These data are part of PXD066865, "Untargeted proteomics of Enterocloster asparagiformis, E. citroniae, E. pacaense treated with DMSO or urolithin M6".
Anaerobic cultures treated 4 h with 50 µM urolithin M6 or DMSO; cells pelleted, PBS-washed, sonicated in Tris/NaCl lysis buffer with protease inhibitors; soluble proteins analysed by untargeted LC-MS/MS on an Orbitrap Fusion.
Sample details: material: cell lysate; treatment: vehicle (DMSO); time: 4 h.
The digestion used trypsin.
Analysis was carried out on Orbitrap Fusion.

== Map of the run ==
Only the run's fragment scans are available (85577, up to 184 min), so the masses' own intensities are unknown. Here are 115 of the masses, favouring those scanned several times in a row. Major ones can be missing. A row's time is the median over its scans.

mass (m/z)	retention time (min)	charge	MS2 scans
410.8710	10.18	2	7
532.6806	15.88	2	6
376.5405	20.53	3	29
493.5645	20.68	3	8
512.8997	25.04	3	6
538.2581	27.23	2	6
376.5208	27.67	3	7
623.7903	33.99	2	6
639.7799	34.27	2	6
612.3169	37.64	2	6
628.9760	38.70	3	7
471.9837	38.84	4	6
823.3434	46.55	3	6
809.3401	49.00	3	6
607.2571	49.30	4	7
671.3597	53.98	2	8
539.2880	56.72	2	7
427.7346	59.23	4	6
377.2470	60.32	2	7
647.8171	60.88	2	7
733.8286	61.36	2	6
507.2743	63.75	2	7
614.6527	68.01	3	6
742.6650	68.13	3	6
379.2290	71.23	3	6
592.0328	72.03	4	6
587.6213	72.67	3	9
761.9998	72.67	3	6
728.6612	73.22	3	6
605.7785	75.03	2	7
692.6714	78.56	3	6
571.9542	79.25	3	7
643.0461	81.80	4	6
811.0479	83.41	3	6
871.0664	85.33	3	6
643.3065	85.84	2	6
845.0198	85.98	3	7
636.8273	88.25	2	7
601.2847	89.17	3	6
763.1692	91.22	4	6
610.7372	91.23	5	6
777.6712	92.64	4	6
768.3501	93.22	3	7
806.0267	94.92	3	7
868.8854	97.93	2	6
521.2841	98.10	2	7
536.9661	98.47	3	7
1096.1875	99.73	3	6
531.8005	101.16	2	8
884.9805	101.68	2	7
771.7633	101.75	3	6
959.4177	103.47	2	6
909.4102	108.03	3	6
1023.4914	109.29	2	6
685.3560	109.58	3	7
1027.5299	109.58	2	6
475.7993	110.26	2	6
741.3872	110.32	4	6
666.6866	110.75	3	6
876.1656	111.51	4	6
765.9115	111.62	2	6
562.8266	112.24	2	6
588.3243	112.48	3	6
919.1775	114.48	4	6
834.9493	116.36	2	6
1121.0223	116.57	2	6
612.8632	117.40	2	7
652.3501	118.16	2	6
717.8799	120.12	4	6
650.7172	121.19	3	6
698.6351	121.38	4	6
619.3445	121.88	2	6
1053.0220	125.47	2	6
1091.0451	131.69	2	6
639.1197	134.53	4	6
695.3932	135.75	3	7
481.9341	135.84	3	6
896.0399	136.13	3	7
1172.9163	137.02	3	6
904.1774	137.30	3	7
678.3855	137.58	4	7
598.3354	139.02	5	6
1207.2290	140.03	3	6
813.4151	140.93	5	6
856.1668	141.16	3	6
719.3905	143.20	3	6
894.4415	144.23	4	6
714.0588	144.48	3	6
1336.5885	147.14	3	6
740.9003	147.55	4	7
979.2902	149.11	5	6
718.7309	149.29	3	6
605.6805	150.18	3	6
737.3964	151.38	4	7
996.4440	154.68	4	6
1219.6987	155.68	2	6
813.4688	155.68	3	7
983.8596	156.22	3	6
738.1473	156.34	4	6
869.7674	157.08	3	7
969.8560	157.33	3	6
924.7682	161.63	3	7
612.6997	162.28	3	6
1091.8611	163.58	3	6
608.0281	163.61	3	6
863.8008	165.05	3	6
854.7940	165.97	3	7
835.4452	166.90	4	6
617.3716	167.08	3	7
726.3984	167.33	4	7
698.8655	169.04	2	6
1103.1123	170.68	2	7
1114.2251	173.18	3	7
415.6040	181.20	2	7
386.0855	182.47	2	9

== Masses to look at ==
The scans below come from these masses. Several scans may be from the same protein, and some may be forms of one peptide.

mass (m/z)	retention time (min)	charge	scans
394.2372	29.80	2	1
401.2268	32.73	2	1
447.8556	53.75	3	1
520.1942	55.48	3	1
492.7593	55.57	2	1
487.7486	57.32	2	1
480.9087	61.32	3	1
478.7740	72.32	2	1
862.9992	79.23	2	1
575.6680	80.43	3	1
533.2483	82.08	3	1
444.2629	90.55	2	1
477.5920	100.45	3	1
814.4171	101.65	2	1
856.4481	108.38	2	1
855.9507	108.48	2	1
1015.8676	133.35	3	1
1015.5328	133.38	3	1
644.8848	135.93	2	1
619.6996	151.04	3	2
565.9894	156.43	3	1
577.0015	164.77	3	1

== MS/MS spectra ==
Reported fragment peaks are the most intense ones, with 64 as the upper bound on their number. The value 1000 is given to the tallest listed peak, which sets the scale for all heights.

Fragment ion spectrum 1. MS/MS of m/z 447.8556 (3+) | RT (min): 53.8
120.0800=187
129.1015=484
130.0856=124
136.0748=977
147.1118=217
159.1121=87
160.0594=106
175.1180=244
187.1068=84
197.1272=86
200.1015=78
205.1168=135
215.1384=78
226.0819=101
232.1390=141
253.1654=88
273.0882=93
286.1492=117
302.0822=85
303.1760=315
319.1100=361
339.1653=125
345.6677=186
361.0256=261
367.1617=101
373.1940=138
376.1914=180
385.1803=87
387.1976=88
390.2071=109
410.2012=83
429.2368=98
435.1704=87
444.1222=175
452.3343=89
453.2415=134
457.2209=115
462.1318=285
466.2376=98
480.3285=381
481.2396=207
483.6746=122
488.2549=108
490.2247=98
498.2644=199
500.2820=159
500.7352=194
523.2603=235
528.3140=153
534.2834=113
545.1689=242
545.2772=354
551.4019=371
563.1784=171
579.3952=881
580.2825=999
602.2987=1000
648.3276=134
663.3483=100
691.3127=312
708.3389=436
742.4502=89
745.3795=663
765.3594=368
Assignments: -
Proposed sequence: unassigned

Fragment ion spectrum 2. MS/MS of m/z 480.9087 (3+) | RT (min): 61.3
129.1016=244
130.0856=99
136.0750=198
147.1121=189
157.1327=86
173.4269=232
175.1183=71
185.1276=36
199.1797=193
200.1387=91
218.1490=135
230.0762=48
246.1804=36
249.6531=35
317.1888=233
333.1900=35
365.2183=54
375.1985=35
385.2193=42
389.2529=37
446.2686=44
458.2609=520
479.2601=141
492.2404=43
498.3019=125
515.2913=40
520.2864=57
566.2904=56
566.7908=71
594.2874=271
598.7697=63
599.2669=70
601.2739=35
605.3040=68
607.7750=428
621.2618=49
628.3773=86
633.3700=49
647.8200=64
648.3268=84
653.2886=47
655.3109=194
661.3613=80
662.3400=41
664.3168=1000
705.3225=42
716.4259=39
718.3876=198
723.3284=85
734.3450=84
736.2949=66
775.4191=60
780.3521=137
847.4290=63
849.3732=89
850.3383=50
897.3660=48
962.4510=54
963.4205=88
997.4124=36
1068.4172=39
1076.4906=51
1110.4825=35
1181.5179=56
Assignments: 147.1121 -> y1 +K; 218.1490 -> y2 +A; 365.2183 -> y3 +F; 479.2601 -> y4 +N; 594.2874 -> y5 +D; 723.3284 -> y6 +E; 780.3521 -> y7 +G; 607.7750 -> y10++ +RDY; 664.3168 -> y11++ +I; 498.3019 -> b4; 249.6531 -> b4++; 661.3613 -> b5 +Y; 718.3876 -> b6 +G; 847.4290 -> b7 +E; 962.4510 -> b8 +D; 1076.4906 -> b9 +N; 129.1016 -> y1-H2O; 130.0856 -> y1-NH3; 200.1387 -> y2-H2O; 705.3225 -> y6-H2O; 598.7697 -> y10-H2O++; 599.2669 -> y10-NH3++; 655.3109 -> y11-H2O++; 199.1797 -> a2; 633.3700 -> a5; 230.0762 -> internal-DN; 385.2193 -> internal-IRD; 136.0750 -> immonium Y
Proposed sequence: IIRDYGEDNFAK [confident]

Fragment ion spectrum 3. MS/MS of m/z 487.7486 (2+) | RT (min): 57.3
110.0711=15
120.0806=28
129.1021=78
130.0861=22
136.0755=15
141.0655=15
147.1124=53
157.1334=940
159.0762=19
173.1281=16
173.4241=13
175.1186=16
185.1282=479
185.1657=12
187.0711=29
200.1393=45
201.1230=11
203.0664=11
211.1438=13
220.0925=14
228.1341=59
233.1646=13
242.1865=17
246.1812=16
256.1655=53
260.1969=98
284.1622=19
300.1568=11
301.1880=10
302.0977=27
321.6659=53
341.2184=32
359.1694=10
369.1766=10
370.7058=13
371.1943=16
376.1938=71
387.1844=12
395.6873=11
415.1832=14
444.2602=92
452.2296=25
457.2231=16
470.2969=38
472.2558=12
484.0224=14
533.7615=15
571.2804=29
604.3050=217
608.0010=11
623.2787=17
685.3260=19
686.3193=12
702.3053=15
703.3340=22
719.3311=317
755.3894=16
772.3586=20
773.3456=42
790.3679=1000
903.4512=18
Assignments: 220.0925 -> y2 +NS; 376.1938 -> y3 +R; 604.3050 -> y5 +DI; 719.3311 -> y6 +D; 790.3679 -> y7 +A; 395.6873 -> y7++; 903.4512 -> y8 +L; 452.2296 -> y8++; 185.1282 -> b2 +AL; 256.1655 -> b3 +A; 371.1943 -> b4 +D; 203.0664 -> y2-NH3; 359.1694 -> y3-NH3; 472.2558 -> y4-NH3; 702.3053 -> y6-NH3; 772.3586 -> y7-H2O; 773.3456 -> y7-NH3; 157.1334 -> a2; 159.0762 -> internal-AD-CO; 187.0711 -> internal-AD; 300.1568 -> internal-LAD; 302.0977 -> internal-ADD; 415.1832 -> internal-LADD
Proposed sequence: ALADDIRNS [confident]

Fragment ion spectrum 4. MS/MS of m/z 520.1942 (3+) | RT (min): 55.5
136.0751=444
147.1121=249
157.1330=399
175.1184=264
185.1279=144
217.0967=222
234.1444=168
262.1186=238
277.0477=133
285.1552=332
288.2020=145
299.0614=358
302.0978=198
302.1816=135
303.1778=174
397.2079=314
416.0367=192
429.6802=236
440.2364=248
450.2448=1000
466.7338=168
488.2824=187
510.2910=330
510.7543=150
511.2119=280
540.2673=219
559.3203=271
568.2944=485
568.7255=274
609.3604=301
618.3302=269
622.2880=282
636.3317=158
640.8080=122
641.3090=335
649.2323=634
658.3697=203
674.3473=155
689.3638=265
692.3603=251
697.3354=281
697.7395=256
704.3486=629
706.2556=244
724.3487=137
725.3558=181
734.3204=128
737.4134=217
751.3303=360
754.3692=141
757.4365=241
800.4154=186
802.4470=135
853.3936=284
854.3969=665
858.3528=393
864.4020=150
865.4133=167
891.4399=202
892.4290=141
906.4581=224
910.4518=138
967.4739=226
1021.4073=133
Assignments: 175.1184 -> y1 +R; 303.1778 -> y2 +Q; 440.2364 -> y3 +H; 568.2944 -> y5 +GA; 697.3354 -> y6 +E; 858.3528 -> y7 +C[+58.0055]; 429.6802 -> y7++; 1021.4073 -> y8 +Y; 511.2119 -> y8++; 568.7255 -> y9++ +D; 649.2323 -> y10++ +C[+58.0055]; 706.2556 -> y11++ +N; 262.1186 -> b2 +FN; 697.7395 -> y11-NH3++; 136.0751 -> immonium Y
Proposed sequence: FNC[+58.0055]DYC[+58.0055]EGAHQR [fairly confident]

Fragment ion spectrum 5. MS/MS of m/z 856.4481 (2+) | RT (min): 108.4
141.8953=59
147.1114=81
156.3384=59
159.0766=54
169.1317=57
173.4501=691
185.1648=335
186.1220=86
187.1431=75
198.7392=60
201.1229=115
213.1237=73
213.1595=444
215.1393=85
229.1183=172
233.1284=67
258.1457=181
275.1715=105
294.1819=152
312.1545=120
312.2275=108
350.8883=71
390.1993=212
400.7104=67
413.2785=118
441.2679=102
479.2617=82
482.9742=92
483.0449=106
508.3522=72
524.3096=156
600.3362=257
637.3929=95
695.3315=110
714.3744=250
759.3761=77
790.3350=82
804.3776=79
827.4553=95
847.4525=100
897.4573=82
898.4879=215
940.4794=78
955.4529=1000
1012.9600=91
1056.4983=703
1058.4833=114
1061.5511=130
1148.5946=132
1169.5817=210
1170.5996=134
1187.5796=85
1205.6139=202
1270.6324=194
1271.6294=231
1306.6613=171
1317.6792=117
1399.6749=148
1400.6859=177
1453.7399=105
Assignments: 147.1114 -> y1 +K; 294.1819 -> y2 +F; 479.2617 -> y4 +NA; 695.3315 -> y6 +ES; 955.4529 -> y8 +PY; 1056.4983 -> y9 +T; 1169.5817 -> y10 +L; 1270.6324 -> y11 +T; 1399.6749 -> y12 +E; 213.1595 -> b2 +LV; 312.2275 -> b3 +V; 441.2679 -> b4 +E; 524.3096 -> b5-H2O; 637.3929 -> b6-H2O; 1400.6859 -> b13-NH3; 185.1648 -> a2; 413.2785 -> a4; 187.1431 -> internal-TL-CO; 201.1229 -> internal-VE-CO; 215.1393 -> internal-TL; 229.1183 -> internal-VE; 1271.6294 -> y11 iso1
Proposed sequence: LVVETLTPYESNAFK selected as M+1 [fairly confident]

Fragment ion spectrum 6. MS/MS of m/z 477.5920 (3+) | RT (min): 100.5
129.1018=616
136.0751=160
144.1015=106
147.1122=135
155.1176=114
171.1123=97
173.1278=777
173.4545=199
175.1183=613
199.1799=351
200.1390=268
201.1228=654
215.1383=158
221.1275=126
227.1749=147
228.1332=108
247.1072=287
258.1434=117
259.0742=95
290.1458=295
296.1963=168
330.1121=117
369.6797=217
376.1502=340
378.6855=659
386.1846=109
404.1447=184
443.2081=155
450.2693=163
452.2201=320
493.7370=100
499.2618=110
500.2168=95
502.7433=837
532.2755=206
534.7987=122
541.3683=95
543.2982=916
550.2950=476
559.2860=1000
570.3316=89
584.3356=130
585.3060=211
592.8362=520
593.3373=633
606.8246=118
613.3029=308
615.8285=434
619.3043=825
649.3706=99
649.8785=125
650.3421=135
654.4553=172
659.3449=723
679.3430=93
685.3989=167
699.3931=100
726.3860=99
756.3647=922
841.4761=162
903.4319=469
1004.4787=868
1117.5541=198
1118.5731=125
Assignments: 175.1183 -> y1 +R; 290.1458 -> y2 +D; 532.2755 -> y4 +LE; 619.3043 -> y5 +S; 756.3647 -> y6 +H; 378.6855 -> y6++; 903.4319 -> y7 +F; 452.2201 -> y7++; 1004.4787 -> y8 +T; 502.7433 -> y8++; 1117.5541 -> y9 +I; 559.2860 -> y9++; 615.8285 -> y10++ +I; 659.3449 -> y11++ +S; 201.1228 -> b2 +LS; 369.6797 -> y6-H2O++; 493.7370 -> y8-H2O++; 606.8246 -> y10-H2O++; 650.3421 -> y11-H2O++; 296.1963 -> b3-H2O; 173.1278 -> a2; 199.1799 -> internal-II-CO; 215.1383 -> internal-IT; 227.1749 -> internal-II; 386.1846 -> internal-TFH
Proposed sequence: LSIITFHSLEDR [confident]

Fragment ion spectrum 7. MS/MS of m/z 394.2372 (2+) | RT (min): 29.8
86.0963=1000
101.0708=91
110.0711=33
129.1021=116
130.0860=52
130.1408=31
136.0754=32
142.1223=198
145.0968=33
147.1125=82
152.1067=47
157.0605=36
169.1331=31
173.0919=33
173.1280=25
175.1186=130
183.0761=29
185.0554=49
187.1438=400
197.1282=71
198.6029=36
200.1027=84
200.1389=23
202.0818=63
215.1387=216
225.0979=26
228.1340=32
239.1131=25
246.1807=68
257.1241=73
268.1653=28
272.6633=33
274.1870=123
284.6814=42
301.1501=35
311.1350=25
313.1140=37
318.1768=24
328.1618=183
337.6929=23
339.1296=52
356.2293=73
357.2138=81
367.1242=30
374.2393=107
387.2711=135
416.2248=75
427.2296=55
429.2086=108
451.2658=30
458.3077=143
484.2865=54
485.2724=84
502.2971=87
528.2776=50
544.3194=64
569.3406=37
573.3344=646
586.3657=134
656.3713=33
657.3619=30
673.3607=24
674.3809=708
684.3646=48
Assignments: 147.1125 -> y1 +K; 246.1807 -> y2 +V; 374.2393 -> y3 +Q; 502.2971 -> y4 +Q; 573.3344 -> y5 +A; 674.3809 -> y6 +T; 337.6929 -> y6++; 215.1387 -> b2 +IT; 129.1021 -> y1-H2O; 130.0860 -> y1-NH3; 356.2293 -> y3-H2O; 357.2138 -> y3-NH3; 484.2865 -> y4-H2O; 485.2724 -> y4-NH3; 656.3713 -> y6-H2O; 657.3619 -> y6-NH3; 197.1282 -> b2-H2O; 268.1653 -> b3-H2O; 187.1438 -> a2; 145.0968 -> internal-TA-CO; 173.0919 -> internal-TA; 200.1027 -> internal-AQ; 200.1389 -> internal-QV-CO; 228.1340 -> internal-QV; 257.1241 -> internal-QQ; 301.1501 -> internal-TAQ; 328.1618 -> internal-AQQ; 427.2296 -> internal-AQQV; 429.2086 -> internal-TAQQ; 86.0963 -> immonium L/I; 101.0708 -> immonium Q
Proposed sequence: ITAQQVK [fairly confident]

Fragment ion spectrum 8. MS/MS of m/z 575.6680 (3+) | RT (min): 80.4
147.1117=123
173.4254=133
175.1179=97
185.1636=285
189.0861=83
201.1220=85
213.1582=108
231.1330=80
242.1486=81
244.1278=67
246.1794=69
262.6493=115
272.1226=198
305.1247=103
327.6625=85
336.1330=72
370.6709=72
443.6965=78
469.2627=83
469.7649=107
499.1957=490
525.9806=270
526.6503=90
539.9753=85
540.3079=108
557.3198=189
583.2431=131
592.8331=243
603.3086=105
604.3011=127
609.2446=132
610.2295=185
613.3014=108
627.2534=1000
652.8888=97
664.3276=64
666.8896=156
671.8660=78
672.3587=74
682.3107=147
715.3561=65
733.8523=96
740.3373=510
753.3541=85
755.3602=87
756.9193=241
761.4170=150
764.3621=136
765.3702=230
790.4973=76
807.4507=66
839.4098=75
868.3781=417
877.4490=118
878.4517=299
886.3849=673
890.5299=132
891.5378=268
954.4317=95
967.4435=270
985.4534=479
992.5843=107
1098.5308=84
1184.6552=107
Assignments: 147.1117 -> y1 +K; 246.1794 -> y2 +V; 1184.6552 -> y11; 592.8331 -> y11++; 671.8660 -> y13++ +SA; 756.9193 -> y15++ +GL; 213.1582 -> b2 +VL; 469.7649 -> b10++; 185.1636 -> a2
Proposed sequence: VLGLSAPDGKITAQQVK [fairly confident]

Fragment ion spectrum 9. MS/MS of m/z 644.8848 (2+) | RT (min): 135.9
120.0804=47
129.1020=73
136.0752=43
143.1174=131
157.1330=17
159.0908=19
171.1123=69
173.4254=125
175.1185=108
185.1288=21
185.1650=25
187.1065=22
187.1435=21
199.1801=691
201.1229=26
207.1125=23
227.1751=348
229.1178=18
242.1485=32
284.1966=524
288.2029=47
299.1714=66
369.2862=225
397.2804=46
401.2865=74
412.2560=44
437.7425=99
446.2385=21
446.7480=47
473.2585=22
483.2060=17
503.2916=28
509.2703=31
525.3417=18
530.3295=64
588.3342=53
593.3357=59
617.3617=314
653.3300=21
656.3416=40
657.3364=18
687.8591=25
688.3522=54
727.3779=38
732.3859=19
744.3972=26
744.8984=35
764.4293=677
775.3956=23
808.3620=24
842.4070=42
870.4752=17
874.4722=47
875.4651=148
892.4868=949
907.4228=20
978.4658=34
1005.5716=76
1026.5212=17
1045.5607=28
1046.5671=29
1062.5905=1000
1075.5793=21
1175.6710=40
Assignments: 175.1185 -> y1 +R; 288.2029 -> y2 +L; 401.2865 -> y3 +L; 530.3295 -> y4 +E; 617.3617 -> y5 +S; 764.4293 -> y6 +F; 892.4868 -> y7 +Q; 446.7480 -> y7++; 1005.5716 -> y8 +I; 503.2916 -> y8++; 1062.5905 -> y9 +G; 1175.6710 -> y10 +L; 227.1751 -> b2 +LL; 284.1966 -> b3 +G; 397.2804 -> b4 +I; 525.3417 -> b5 +Q; 874.4722 -> y7-H2O; 875.4651 -> y7-NH3; 437.7425 -> y7-H2O++; 1045.5607 -> y9-NH3; 870.4752 -> b8-H2O; 199.1801 -> a2; 369.2862 -> a4; 143.1174 -> internal-LG-CO; 171.1123 -> internal-LG; 242.1485 -> internal-IQ; 299.1714 -> internal-GIQ; 412.2560 -> internal-LGIQ; 446.2385 -> internal-GIQF; 120.0804 -> immonium F; 1046.5671 -> y9-NH3 iso1
Proposed sequence: LLGIQFSELLR [confident]

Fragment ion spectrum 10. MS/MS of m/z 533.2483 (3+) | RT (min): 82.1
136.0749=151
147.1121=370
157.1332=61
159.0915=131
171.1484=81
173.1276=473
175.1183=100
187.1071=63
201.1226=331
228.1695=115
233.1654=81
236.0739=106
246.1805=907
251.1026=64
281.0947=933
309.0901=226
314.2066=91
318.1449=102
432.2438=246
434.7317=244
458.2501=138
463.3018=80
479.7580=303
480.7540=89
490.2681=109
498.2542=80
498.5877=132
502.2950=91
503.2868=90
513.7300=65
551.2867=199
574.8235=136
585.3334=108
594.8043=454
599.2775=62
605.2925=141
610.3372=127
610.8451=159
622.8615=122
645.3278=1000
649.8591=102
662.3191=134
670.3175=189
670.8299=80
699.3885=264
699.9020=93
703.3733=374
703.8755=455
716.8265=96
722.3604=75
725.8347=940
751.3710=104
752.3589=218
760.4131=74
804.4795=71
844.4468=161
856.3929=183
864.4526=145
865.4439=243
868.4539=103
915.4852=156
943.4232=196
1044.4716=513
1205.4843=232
Assignments: 147.1121 -> y1 +K; 246.1805 -> y2 +V; 844.4468 -> y7; 915.4852 -> y8 +A; 458.2501 -> y8++; 551.2867 -> y9++ +W; 594.8043 -> y10++ +S; 645.3278 -> y11++ +T; 725.8347 -> y12++ +C[+58.0055]; 309.0901 -> b2 +FC[+58.0055]; 228.1695 -> y2-H2O; 716.8265 -> y12-H2O++; 281.0947 -> a2; 159.0915 -> immonium W
Proposed sequence: FC[+58.0055]TSWATRPEDVK [fairly confident]

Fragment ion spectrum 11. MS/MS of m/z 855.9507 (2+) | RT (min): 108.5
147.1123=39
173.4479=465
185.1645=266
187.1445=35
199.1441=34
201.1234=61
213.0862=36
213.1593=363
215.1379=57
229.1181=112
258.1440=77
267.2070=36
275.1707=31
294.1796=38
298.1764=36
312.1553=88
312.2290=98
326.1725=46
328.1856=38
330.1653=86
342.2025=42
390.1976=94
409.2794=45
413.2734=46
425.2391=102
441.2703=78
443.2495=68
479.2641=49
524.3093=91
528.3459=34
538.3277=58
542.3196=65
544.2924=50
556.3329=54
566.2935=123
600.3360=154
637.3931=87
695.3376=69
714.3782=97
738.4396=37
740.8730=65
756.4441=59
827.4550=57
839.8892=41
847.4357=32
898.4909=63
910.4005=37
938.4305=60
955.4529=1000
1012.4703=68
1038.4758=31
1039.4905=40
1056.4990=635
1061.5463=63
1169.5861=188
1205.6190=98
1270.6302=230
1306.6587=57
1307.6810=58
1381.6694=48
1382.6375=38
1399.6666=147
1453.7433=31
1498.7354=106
Assignments: 147.1123 -> y1 +K; 294.1796 -> y2 +F; 479.2641 -> y4 +NA; 566.2935 -> y5 +S; 695.3376 -> y6 +E; 955.4529 -> y8 +PY; 1056.4990 -> y9 +T; 1169.5861 -> y10 +L; 1270.6302 -> y11 +T; 1399.6666 -> y12 +E; 1498.7354 -> y13 +V; 213.1593 -> b2 +LV; 312.2290 -> b3 +V; 441.2703 -> b4 +E; 542.3196 -> b5 +T; 756.4441 -> b7 +LT; 938.4305 -> y8-NH3; 1038.4758 -> y9-H2O; 1039.4905 -> y9-NH3; 1381.6694 -> y12-H2O; 1382.6375 -> y12-NH3; 740.8730 -> y13-H2O++; 524.3093 -> b5-H2O; 637.3931 -> b6-H2O; 738.4396 -> b7-H2O; 185.1645 -> a2; 413.2734 -> a4; 847.4357 -> prec-NH3++; 187.1445 -> internal-TL-CO; 199.1441 -> internal-VV; 201.1234 -> internal-VE-CO; 215.1379 -> internal-TL; 229.1181 -> internal-VE; 312.1553 -> internal-VET-H2O; 328.1856 -> internal-VVE; 330.1653 -> internal-VET; 443.2495 -> internal-VETL
Proposed sequence: LVVETLTPYESNAFK [confident]

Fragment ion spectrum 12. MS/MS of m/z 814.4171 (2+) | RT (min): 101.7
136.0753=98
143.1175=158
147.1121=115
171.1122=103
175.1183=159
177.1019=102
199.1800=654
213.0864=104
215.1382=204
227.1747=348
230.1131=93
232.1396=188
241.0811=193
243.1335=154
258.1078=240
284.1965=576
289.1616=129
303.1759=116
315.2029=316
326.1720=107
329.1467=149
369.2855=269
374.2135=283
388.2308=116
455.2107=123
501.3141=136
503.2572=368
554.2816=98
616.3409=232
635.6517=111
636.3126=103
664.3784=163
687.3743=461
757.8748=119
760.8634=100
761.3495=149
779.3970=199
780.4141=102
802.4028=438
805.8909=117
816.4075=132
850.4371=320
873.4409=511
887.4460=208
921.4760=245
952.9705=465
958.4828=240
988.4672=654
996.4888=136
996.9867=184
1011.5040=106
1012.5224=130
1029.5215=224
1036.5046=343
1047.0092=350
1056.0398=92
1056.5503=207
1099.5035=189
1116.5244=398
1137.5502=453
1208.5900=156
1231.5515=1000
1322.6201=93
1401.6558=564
Assignments: 175.1183 -> y1 +R; 232.1396 -> y2 +G; 303.1759 -> y3 +A; 374.2135 -> y4 +A; 503.2572 -> y5 +E; 616.3409 -> y6 +I; 687.3743 -> y7 +A; 802.4028 -> y8 +D; 873.4409 -> y9 +A; 988.4672 -> y10 +D; 1116.5244 -> y11 +Q; 1231.5515 -> y12 +D; 1401.6558 -> y14 +GI; 757.8748 -> y15++ +I; 227.1747 -> b2 +LI; 284.1965 -> b3 +G; 1099.5035 -> y11-NH3; 199.1800 -> a2; 143.1175 -> internal-IG-CO; 171.1122 -> internal-IG; 215.1382 -> internal-IE-CO; 243.1335 -> internal-IE; 258.1078 -> internal-ADA; 329.1467 -> internal-EAAG
Proposed sequence: LIGIDQDADAIEAAGR [confident]
Looks chimeric with: GFTNATDAADYLVNR, 2+, precursor 814.39. Ions: 289.1616 -> y2; 388.2308 -> y3; 501.3141 -> y4; 664.3784 -> y5; 779.3970 -> y6; 850.4371 -> y7; 921.4760 -> y8; 1036.5046 -> y9; 1137.5502 -> y10; 1208.5900 -> y11

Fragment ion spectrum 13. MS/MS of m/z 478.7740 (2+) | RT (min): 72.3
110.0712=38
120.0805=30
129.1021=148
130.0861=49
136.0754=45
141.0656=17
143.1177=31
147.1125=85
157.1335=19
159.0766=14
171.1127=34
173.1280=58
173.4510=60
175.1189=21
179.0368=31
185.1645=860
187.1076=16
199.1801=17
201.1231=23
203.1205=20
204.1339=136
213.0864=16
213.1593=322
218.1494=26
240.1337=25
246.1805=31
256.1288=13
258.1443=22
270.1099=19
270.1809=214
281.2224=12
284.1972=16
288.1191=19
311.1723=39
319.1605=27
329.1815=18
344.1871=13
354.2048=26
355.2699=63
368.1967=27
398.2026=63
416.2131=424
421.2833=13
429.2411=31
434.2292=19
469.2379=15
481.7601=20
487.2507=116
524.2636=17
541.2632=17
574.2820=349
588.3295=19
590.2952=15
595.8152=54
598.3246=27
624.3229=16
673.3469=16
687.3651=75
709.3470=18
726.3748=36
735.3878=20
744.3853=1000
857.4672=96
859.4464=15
Compared with scan 8, this peptide measures about 768.45 Da lighter. Recurring here: that scan's b2 and y1. Moved by the same mass: scan 8's y11 to 416.2131 (y4 here).
Assignments: 147.1125 -> y1 +K; 204.1339 -> y2 +G; 319.1605 -> y3 +D; 416.2131 -> y4 +P; 487.2507 -> y5 +A; 574.2820 -> y6 +S; 687.3651 -> y7 +L; 344.1871 -> y7++; 744.3853 -> y8 +G; 857.4672 -> y9 +L; 429.2411 -> y9++; 213.1593 -> b2 +VL; 270.1809 -> b3 +G; 129.1021 -> y1-H2O; 130.0861 -> y1-NH3; 187.1076 -> y2-NH3; 398.2026 -> y4-H2O; 469.2379 -> y5-H2O; 726.3748 -> y8-H2O; 185.1645 -> a2; 141.0656 -> internal-SA-H2O; 143.1177 -> internal-LG-CO; 159.0766 -> internal-SA; 171.1127 -> internal-LG; 173.1280 -> internal-LS-CO; 201.1231 -> internal-LS; 213.0864 -> internal-PD; 240.1337 -> internal-GLS-H2O; 256.1288 -> internal-SAP; 258.1443 -> internal-GLS; 270.1099 -> internal-PDG; 284.1972 -> internal-LGL; 329.1815 -> internal-GLSA
Proposed sequence: VLGLSAPDGK [confident]

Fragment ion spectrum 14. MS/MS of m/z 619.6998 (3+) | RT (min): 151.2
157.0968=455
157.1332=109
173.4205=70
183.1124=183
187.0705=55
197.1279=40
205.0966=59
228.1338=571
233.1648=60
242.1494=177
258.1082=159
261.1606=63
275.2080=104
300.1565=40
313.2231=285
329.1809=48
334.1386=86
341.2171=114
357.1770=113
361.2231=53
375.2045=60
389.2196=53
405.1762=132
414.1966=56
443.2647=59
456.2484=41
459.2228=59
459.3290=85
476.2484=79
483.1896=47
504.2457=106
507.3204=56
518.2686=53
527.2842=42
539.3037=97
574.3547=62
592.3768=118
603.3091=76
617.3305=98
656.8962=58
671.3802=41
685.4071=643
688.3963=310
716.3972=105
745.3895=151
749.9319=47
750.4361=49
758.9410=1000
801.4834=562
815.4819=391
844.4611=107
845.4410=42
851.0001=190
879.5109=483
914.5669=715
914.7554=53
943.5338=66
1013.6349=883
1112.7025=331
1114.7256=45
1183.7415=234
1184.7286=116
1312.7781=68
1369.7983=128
Assignments: 275.2080 -> y2 +KK; 459.3290 -> y4 +AL; 574.3547 -> y5 +D; 688.3963 -> y6 +N; 801.4834 -> y7 +L; 914.5669 -> y8 +I; 1013.6349 -> y9 +V; 507.3204 -> y9++; 1112.7025 -> y10 +V; 1183.7415 -> y11 +A; 592.3768 -> y11++; 1312.7781 -> y12 +E; 656.8962 -> y12++; 1369.7983 -> y13 +G; 685.4071 -> y13++; 758.9410 -> y14++ +F; 815.4819 -> y15++ +L; 851.0001 -> y16++ +A; 879.5109 -> y17++ +G; 157.0968 -> b2 +VG; 228.1338 -> b3 +A; 341.2171 -> b4 +L; 745.3895 -> b8; 844.4611 -> b9 +V; 943.5338 -> b10 +V; 749.9319 -> y14-H2O++; 313.2231 -> a4; 187.0705 -> internal-GE; 205.0966 -> internal-FG; 233.1648 -> internal-LF-CO; 242.1494 -> internal-GAL; 258.1082 -> internal-GEA; 261.1606 -> internal-LF; 300.1565 -> internal-EAV; 334.1386 -> internal-FGE; 357.1770 -> internal-GEAV; 389.2196 -> internal-GALF; 405.1762 -> internal-FGEA; 414.1966 -> internal-LNDA; 456.2484 -> internal-ILND; 750.4361 -> y14-H2O++ iso1
Proposed sequence: VGALFGEAVVILNDALKK [confident]

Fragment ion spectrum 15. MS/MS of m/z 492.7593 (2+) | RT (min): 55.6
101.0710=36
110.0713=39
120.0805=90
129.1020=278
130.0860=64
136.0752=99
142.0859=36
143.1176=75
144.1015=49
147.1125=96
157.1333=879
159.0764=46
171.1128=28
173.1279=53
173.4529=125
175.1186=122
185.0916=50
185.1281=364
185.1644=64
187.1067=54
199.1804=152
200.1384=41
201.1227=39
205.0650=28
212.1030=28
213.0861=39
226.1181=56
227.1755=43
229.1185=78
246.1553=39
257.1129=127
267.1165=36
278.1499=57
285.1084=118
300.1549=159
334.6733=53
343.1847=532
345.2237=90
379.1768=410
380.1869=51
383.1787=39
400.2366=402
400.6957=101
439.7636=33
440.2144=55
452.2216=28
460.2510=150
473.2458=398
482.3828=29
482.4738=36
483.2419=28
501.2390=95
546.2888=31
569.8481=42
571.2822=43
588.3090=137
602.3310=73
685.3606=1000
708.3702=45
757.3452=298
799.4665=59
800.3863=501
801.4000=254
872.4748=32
Assignments: 175.1186 -> y1 +R; 246.1553 -> y2 +A; 345.2237 -> y3 +V; 460.2510 -> y4 +D; 588.3090 -> y5 +Q; 685.3606 -> y6 +P; 343.1847 -> y6++; 800.3863 -> y7 +D; 400.6957 -> y7++; 185.1281 -> b2 +AI; 300.1549 -> b3 +D; 571.2822 -> y5-NH3; 334.6733 -> y6-NH3++; 157.1333 -> a2; 143.1176 -> internal-VA-CO; 171.1128 -> internal-VA; 185.0916 -> internal-DP-CO; 201.1227 -> internal-ID-CO; 213.0861 -> internal-DP; 226.1181 -> internal-PQ; 229.1185 -> internal-ID; 440.2144 -> internal-PQDV; 101.0710 -> immonium Q
Proposed sequence: AIDPQDVAR [confident]

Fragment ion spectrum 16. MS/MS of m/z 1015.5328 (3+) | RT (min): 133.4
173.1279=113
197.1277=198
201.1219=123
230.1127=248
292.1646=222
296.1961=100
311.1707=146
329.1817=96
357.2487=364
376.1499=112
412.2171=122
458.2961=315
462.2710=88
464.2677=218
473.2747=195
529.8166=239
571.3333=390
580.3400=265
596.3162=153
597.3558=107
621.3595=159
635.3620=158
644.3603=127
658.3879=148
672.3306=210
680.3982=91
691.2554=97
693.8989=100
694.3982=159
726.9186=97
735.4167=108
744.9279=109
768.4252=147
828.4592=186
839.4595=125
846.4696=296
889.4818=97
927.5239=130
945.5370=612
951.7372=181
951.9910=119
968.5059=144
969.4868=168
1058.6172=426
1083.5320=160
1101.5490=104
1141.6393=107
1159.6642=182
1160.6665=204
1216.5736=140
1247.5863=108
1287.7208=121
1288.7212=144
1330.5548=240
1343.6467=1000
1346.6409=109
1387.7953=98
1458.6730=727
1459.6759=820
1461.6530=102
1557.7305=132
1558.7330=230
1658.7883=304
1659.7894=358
Assignments: 357.2487 -> y3 +PLK; 458.2961 -> y4 +T; 621.3595 -> y5 +Y; 768.4252 -> y6 +F; 839.4595 -> y7 +A; 968.5059 -> y8 +E; 1083.5320 -> y9 +D; 1343.6467 -> y11 +PY; 672.3306 -> y11++; 1458.6730 -> y12 +D; 1557.7305 -> y13 +V; 1658.7883 -> y14 +T; 462.2710 -> b4; 658.3879 -> b6 +PV; 846.4696 -> b8 +ST; 945.5370 -> b9 +V; 473.2747 -> b9++; 1058.6172 -> b10 +L; 529.8166 -> b10++; 1159.6642 -> b11 +T; 580.3400 -> b11++; 1287.7208 -> b12 +Q; 644.3603 -> b12++; 693.8989 -> b13++ +V; 828.4592 -> b8-H2O; 927.5239 -> b9-H2O; 464.2677 -> b9-H2O++; 1141.6393 -> b11-H2O; 571.3333 -> b11-H2O++; 635.3620 -> b12-H2O++; 735.4167 -> b14-H2O++; 173.1279 -> internal-TV-CO; 197.1277 -> internal-PV; 201.1219 -> internal-TV; 230.1127 -> internal-TQ; 292.1646 -> internal-YK; 311.1707 -> internal-TQV-H2O; 329.1817 -> internal-TQV; 376.1499 -> internal-DPY; 597.3558 -> internal-PVSTVL; 694.3982 -> b13++ iso1; 1160.6665 -> b11 iso1; 1288.7212 -> b12 iso1; 1459.6759 -> y12 iso1; 1558.7330 -> y13 iso1; 1659.7894 -> y14 iso1
Proposed sequence: GIYKPVSTVLTQVTVDPYDEAFYTPLK [confident]

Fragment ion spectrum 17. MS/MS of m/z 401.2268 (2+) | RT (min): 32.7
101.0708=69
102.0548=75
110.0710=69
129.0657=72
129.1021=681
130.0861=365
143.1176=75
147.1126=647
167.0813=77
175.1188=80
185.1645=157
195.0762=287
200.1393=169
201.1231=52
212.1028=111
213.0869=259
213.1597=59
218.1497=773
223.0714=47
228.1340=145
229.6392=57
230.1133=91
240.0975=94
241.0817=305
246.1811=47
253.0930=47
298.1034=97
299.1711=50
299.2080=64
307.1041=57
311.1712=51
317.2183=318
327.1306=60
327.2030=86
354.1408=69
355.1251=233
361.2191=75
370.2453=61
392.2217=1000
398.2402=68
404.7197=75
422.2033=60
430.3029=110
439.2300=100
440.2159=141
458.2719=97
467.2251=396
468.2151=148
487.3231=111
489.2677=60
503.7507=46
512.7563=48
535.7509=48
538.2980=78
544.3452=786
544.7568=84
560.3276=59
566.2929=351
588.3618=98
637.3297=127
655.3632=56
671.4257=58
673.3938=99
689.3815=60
Assignments: 147.1126 -> y1 +K; 218.1497 -> y2 +A; 317.2183 -> y3 +V; 430.3029 -> y4 +L; 487.3231 -> y5 +G; 544.3452 -> y6 +G; 673.3938 -> y7 +E; 129.1021 -> y1-H2O; 130.0861 -> y1-NH3; 200.1393 -> y2-H2O; 201.1231 -> y2-NH3; 299.2080 -> y3-H2O; 240.0975 -> b2-H2O; 241.0817 -> b2-NH3; 298.1034 -> b3-NH3; 354.1408 -> b4-H2O; 355.1251 -> b4-NH3; 467.2251 -> b5-H2O; 566.2929 -> b6-H2O; 637.3297 -> b7-H2O; 101.0708 -> a1; 230.1133 -> a2; 392.2217 -> prec-H2O++; 185.1645 -> internal-LV-CO; 213.1597 -> internal-LV; 228.1340 -> internal-GGL; 327.2030 -> internal-GGLV; 102.0548 -> immonium E
Proposed sequence: QEGGLVAK [confident]

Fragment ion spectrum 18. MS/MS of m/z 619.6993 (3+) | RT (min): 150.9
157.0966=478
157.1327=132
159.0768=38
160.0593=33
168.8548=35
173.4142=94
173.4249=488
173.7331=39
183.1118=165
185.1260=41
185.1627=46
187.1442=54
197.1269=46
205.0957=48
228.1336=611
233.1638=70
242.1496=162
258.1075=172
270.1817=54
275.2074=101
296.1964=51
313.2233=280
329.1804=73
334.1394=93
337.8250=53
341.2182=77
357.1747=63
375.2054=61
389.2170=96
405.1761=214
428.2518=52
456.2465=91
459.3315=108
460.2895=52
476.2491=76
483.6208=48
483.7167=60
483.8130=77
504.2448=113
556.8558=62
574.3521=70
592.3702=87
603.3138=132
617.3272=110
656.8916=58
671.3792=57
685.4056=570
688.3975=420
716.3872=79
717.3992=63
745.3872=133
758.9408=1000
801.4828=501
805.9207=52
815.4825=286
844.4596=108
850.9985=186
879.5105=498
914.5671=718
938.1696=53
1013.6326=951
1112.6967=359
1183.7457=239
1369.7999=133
Same precursor as scan 14 and at about the same time. Recurring here: that scan's y11++, y12++, y13, y13++, y14++, y15++, y16++ and y17++.
Assignments: 275.2074 -> y2 +KK; 459.3315 -> y4 +AL; 574.3521 -> y5 +D; 688.3975 -> y6 +N; 801.4828 -> y7 +L; 914.5671 -> y8 +I; 1013.6326 -> y9 +V; 1112.6967 -> y10 +V; 556.8558 -> y10++; 1183.7457 -> y11 +A; 592.3702 -> y11++; 656.8916 -> y12++ +E; 1369.7999 -> y13 +G; 685.4056 -> y13++; 758.9408 -> y14++ +F; 815.4825 -> y15++ +L; 850.9985 -> y16++ +A; 879.5105 -> y17++ +G; 157.0966 -> b2 +VG; 228.1336 -> b3 +A; 341.2182 -> b4 +L; 745.3872 -> b8; 844.4596 -> b9 +V; 671.3792 -> y6-NH3; 313.2233 -> a4; 205.0957 -> internal-FG; 242.1496 -> internal-GAL; 258.1075 -> internal-GEA; 270.1817 -> internal-AVV; 334.1394 -> internal-FGE; 357.1747 -> internal-GEAV; 389.2170 -> internal-GALF; 405.1761 -> internal-FGEA; 428.2518 -> internal-DALK; 456.2465 -> internal-ILND
Proposed sequence: VGALFGEAVVILNDALKK [confident]

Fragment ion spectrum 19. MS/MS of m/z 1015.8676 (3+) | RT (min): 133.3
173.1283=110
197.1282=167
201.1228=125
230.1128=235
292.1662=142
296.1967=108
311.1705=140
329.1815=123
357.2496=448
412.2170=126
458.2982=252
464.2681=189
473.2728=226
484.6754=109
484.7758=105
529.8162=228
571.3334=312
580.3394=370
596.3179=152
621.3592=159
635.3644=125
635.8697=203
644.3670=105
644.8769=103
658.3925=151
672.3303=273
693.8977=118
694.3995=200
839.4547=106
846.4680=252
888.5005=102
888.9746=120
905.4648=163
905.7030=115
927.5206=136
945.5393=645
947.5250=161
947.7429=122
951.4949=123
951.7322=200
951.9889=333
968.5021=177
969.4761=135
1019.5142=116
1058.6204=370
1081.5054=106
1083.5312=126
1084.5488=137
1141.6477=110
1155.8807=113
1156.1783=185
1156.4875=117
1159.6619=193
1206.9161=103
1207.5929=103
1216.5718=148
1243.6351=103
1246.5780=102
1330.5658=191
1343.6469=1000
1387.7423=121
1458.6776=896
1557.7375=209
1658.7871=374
Assignments: 357.2496 -> y3 +PLK; 458.2982 -> y4 +T; 621.3592 -> y5 +Y; 839.4547 -> y7 +AF; 968.5021 -> y8 +E; 1083.5312 -> y9 +D; 1246.5780 -> y10 +Y; 1343.6469 -> y11 +P; 672.3303 -> y11++; 1458.6776 -> y12 +D; 1557.7375 -> y13 +V; 1658.7871 -> y14 +T; 1243.6351 -> y22++; 658.3925 -> b6; 846.4680 -> b8 +ST; 945.5393 -> b9 +V; 473.2728 -> b9++; 1058.6204 -> b10 +L; 529.8162 -> b10++; 1159.6619 -> b11 +T; 580.3394 -> b11++; 644.3670 -> b12++ +Q; 693.8977 -> b13++ +V; 951.4949 -> y8-NH3; 927.5206 -> b9-H2O; 464.2681 -> b9-H2O++; 1141.6477 -> b11-H2O; 571.3334 -> b11-H2O++; 635.3644 -> b12-H2O++; 173.1283 -> internal-TV-CO; 197.1282 -> internal-PV; 201.1228 -> internal-TV; 230.1128 -> internal-TQ; 292.1662 -> internal-YK; 311.1705 -> internal-TQV-H2O; 329.1815 -> internal-TQV; 635.8697 -> b12-H2O++ iso1; 694.3995 -> b13++ iso1
Proposed sequence: GIYKPVSTVLTQVTVDPYDEAFYTPLK selected as M+1 [confident]

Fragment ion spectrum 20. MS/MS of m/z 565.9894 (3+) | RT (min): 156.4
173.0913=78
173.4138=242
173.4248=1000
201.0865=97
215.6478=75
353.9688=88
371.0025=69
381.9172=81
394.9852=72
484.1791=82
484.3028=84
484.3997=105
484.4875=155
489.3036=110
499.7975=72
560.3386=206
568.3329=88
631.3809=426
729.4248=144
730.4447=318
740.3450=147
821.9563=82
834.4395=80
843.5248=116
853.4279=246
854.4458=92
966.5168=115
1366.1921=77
Assignments: 489.3036 -> y5; 560.3386 -> y6 +A; 631.3809 -> y7 +A; 730.4447 -> y8 +V; 843.5248 -> y9 +L; 201.0865 -> b2 +AE; 740.3450 -> b7; 853.4279 -> b8 +I; 966.5168 -> b9 +L; 173.0913 -> a2
Proposed sequence: AELEPAEILVAAAASLK [fairly confident]

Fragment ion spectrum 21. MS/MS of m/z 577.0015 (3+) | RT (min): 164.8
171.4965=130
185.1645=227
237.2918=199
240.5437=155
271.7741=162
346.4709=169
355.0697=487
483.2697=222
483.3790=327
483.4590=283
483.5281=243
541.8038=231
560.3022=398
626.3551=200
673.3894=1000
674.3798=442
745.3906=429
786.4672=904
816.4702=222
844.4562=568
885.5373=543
Relative to scan 18, the neutral mass is about 128.09 Da lighter. Shared peaks include that scan's b8 and b9. Moved by the same mass: that scan's y6 to 560.3022 (y5 here), y7 to 673.3894 (y6 here), y8 to 786.4672 (y7 here), y9 to 885.5373 (y8 here).
Assignments: 560.3022 -> y5; 673.3894 -> y6 +L; 786.4672 -> y7 +I; 885.5373 -> y8 +V; 745.3906 -> b8; 844.4562 -> b9 +V
Proposed sequence: VGALFGEAVVILNDALK [fairly confident]

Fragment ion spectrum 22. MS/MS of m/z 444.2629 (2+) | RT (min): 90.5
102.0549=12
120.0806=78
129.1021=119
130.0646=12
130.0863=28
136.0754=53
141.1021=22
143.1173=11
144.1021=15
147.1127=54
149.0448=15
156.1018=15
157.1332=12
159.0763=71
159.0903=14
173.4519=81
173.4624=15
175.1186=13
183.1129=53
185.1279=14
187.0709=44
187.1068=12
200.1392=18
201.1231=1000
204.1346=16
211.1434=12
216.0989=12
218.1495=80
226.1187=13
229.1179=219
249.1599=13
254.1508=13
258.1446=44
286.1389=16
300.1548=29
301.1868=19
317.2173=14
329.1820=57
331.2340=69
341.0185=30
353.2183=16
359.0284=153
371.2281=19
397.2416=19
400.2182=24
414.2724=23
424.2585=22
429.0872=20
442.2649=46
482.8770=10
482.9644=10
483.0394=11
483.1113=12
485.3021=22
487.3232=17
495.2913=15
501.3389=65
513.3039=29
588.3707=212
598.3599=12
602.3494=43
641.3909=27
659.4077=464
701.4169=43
Assignments: 147.1127 -> y1 +K; 218.1495 -> y2 +A; 331.2340 -> y3 +L; 501.3389 -> y5 +GL; 588.3707 -> y6 +S; 659.4077 -> y7 +A; 229.1179 -> b2 +DL; 300.1548 -> b3 +A; 129.1021 -> y1-H2O; 130.0863 -> y1-NH3; 200.1392 -> y2-H2O; 641.3909 -> y7-H2O; 201.1231 -> a2; 157.1332 -> internal-LA-CO; 159.0763 -> internal-AS; 185.1279 -> internal-LA; 216.0989 -> internal-ASG; 258.1446 -> internal-SGL; 329.1820 -> internal-LASG; 371.2281 -> internal-SGLL
Proposed sequence: DLASGLLAK [fairly confident]

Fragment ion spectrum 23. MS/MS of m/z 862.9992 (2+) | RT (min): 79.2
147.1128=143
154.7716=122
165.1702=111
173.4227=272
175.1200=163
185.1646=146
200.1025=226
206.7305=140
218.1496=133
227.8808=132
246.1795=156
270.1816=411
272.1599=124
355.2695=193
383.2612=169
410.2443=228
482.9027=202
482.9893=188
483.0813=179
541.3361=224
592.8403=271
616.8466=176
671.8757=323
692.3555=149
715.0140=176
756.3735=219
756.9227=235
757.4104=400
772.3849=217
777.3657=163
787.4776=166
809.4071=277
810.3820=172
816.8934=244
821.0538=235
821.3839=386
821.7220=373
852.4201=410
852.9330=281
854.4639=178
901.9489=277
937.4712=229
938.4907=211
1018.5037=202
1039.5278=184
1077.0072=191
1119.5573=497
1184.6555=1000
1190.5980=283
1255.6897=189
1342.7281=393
Same neutral mass as scan 8, in a different charge state. The peaks in common include that scan's y1, y2, y11, y11++, y13++ and y15++.
Assignments: 147.1128 -> y1 +K; 246.1795 -> y2 +V; 787.4776 -> y7; 1184.6555 -> y11; 592.8403 -> y11++; 1255.6897 -> y12 +A; 1342.7281 -> y13 +S; 671.8757 -> y13++; 756.9227 -> y15++ +GL; 270.1816 -> b3 +VLG; 383.2612 -> b4 +L; 541.3361 -> b6 +SA; 185.1646 -> a2; 355.2695 -> a4; 272.1599 -> internal-LSA
Proposed sequence: VLGLSAPDGKITAQQVK [confident]

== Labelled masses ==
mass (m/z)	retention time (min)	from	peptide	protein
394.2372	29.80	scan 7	ITAQQVK	Beta-eliminating lyase (C0D4W8)
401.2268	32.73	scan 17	QEGGLVAK	Beta-eliminating lyase (C0D4W8)
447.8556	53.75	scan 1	not assigned	-
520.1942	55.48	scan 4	FNC[+58.0055]DYC[+58.0055]EGAHQR	Beta-eliminating lyase (C0D4W8)
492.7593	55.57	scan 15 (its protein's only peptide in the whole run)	AIDPQDVAR	nfo (rests on one peptide)
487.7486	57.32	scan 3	ALADDIRNS	Beta-eliminating lyase (C0D4W8)
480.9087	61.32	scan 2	IIRDYGEDNFAK	rsmH
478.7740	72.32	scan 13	VLGLSAPDGK	Beta-eliminating lyase (C0D4W8)
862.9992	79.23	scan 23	VLGLSAPDGKITAQQVK	Beta-eliminating lyase (C0D4W8)
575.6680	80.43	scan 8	VLGLSAPDGKITAQQVK	Beta-eliminating lyase (C0D4W8)
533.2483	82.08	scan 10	FC[+58.0055]TSWATRPEDVK	Beta-eliminating lyase (C0D4W8)
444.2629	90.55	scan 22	DLASGLLAK	Carbamate kinase (C0CXF9)
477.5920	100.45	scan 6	LSIITFHSLEDR	rsmH
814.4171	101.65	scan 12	LIGIDQDADAIEAAGR	rsmH
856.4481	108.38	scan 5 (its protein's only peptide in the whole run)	LVVETLTPYESNAFK selected as M+1	AP endonuclease, family 2 (C0D1G7) (rests on one peptide)
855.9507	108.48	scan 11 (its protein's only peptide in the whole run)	LVVETLTPYESNAFK	AP endonuclease, family 2 (C0D1G7) (rests on one peptide)
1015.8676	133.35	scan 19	GIYKPVSTVLTQVTVDPYDEAFYTPLK selected as M+1	Carbamate kinase (C0CXF9)
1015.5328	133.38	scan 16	GIYKPVSTVLTQVTVDPYDEAFYTPLK	Carbamate kinase (C0CXF9)
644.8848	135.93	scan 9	LLGIQFSELLR	Beta-eliminating lyase (C0D4W8)
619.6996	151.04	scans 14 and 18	VGALFGEAVVILNDALKK	Beta-eliminating lyase (C0D4W8)
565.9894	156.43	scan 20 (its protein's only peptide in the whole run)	AELEPAEILVAAAASLK	modA (rests on one peptide)
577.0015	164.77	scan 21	VGALFGEAVVILNDALK	Beta-eliminating lyase (C0D4W8)

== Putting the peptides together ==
- Scans 2, 6 and 12: 3 peptides of Ribosomal RNA small subunit methyltransferase H (rsmH, A0ABV1D9R5, Enterocloster hominis). These scans cover residues 51-66, 153-164 and 240-251 of its 315 residues.
- Scans 3, 4, 7, 8, 9, 10, 13, 14, 17, 18, 21 and 23: 10 peptides of Beta-eliminating lyase (CLOSTASPAR_04314, C0D4W8, [Clostridium] asparagiforme). These scans cover residues 4-15, 102-118, 207-224, 232-239, 242-252 and 323-344 of its 344 residues.
- Scans 16, 19 and 22: 2 peptides of Carbamate kinase (CLOSTASPAR_01680, C0CXF9, [Clostridium] asparagiforme). These scans cover residues 102-128 and 211-219 of its 309 residues.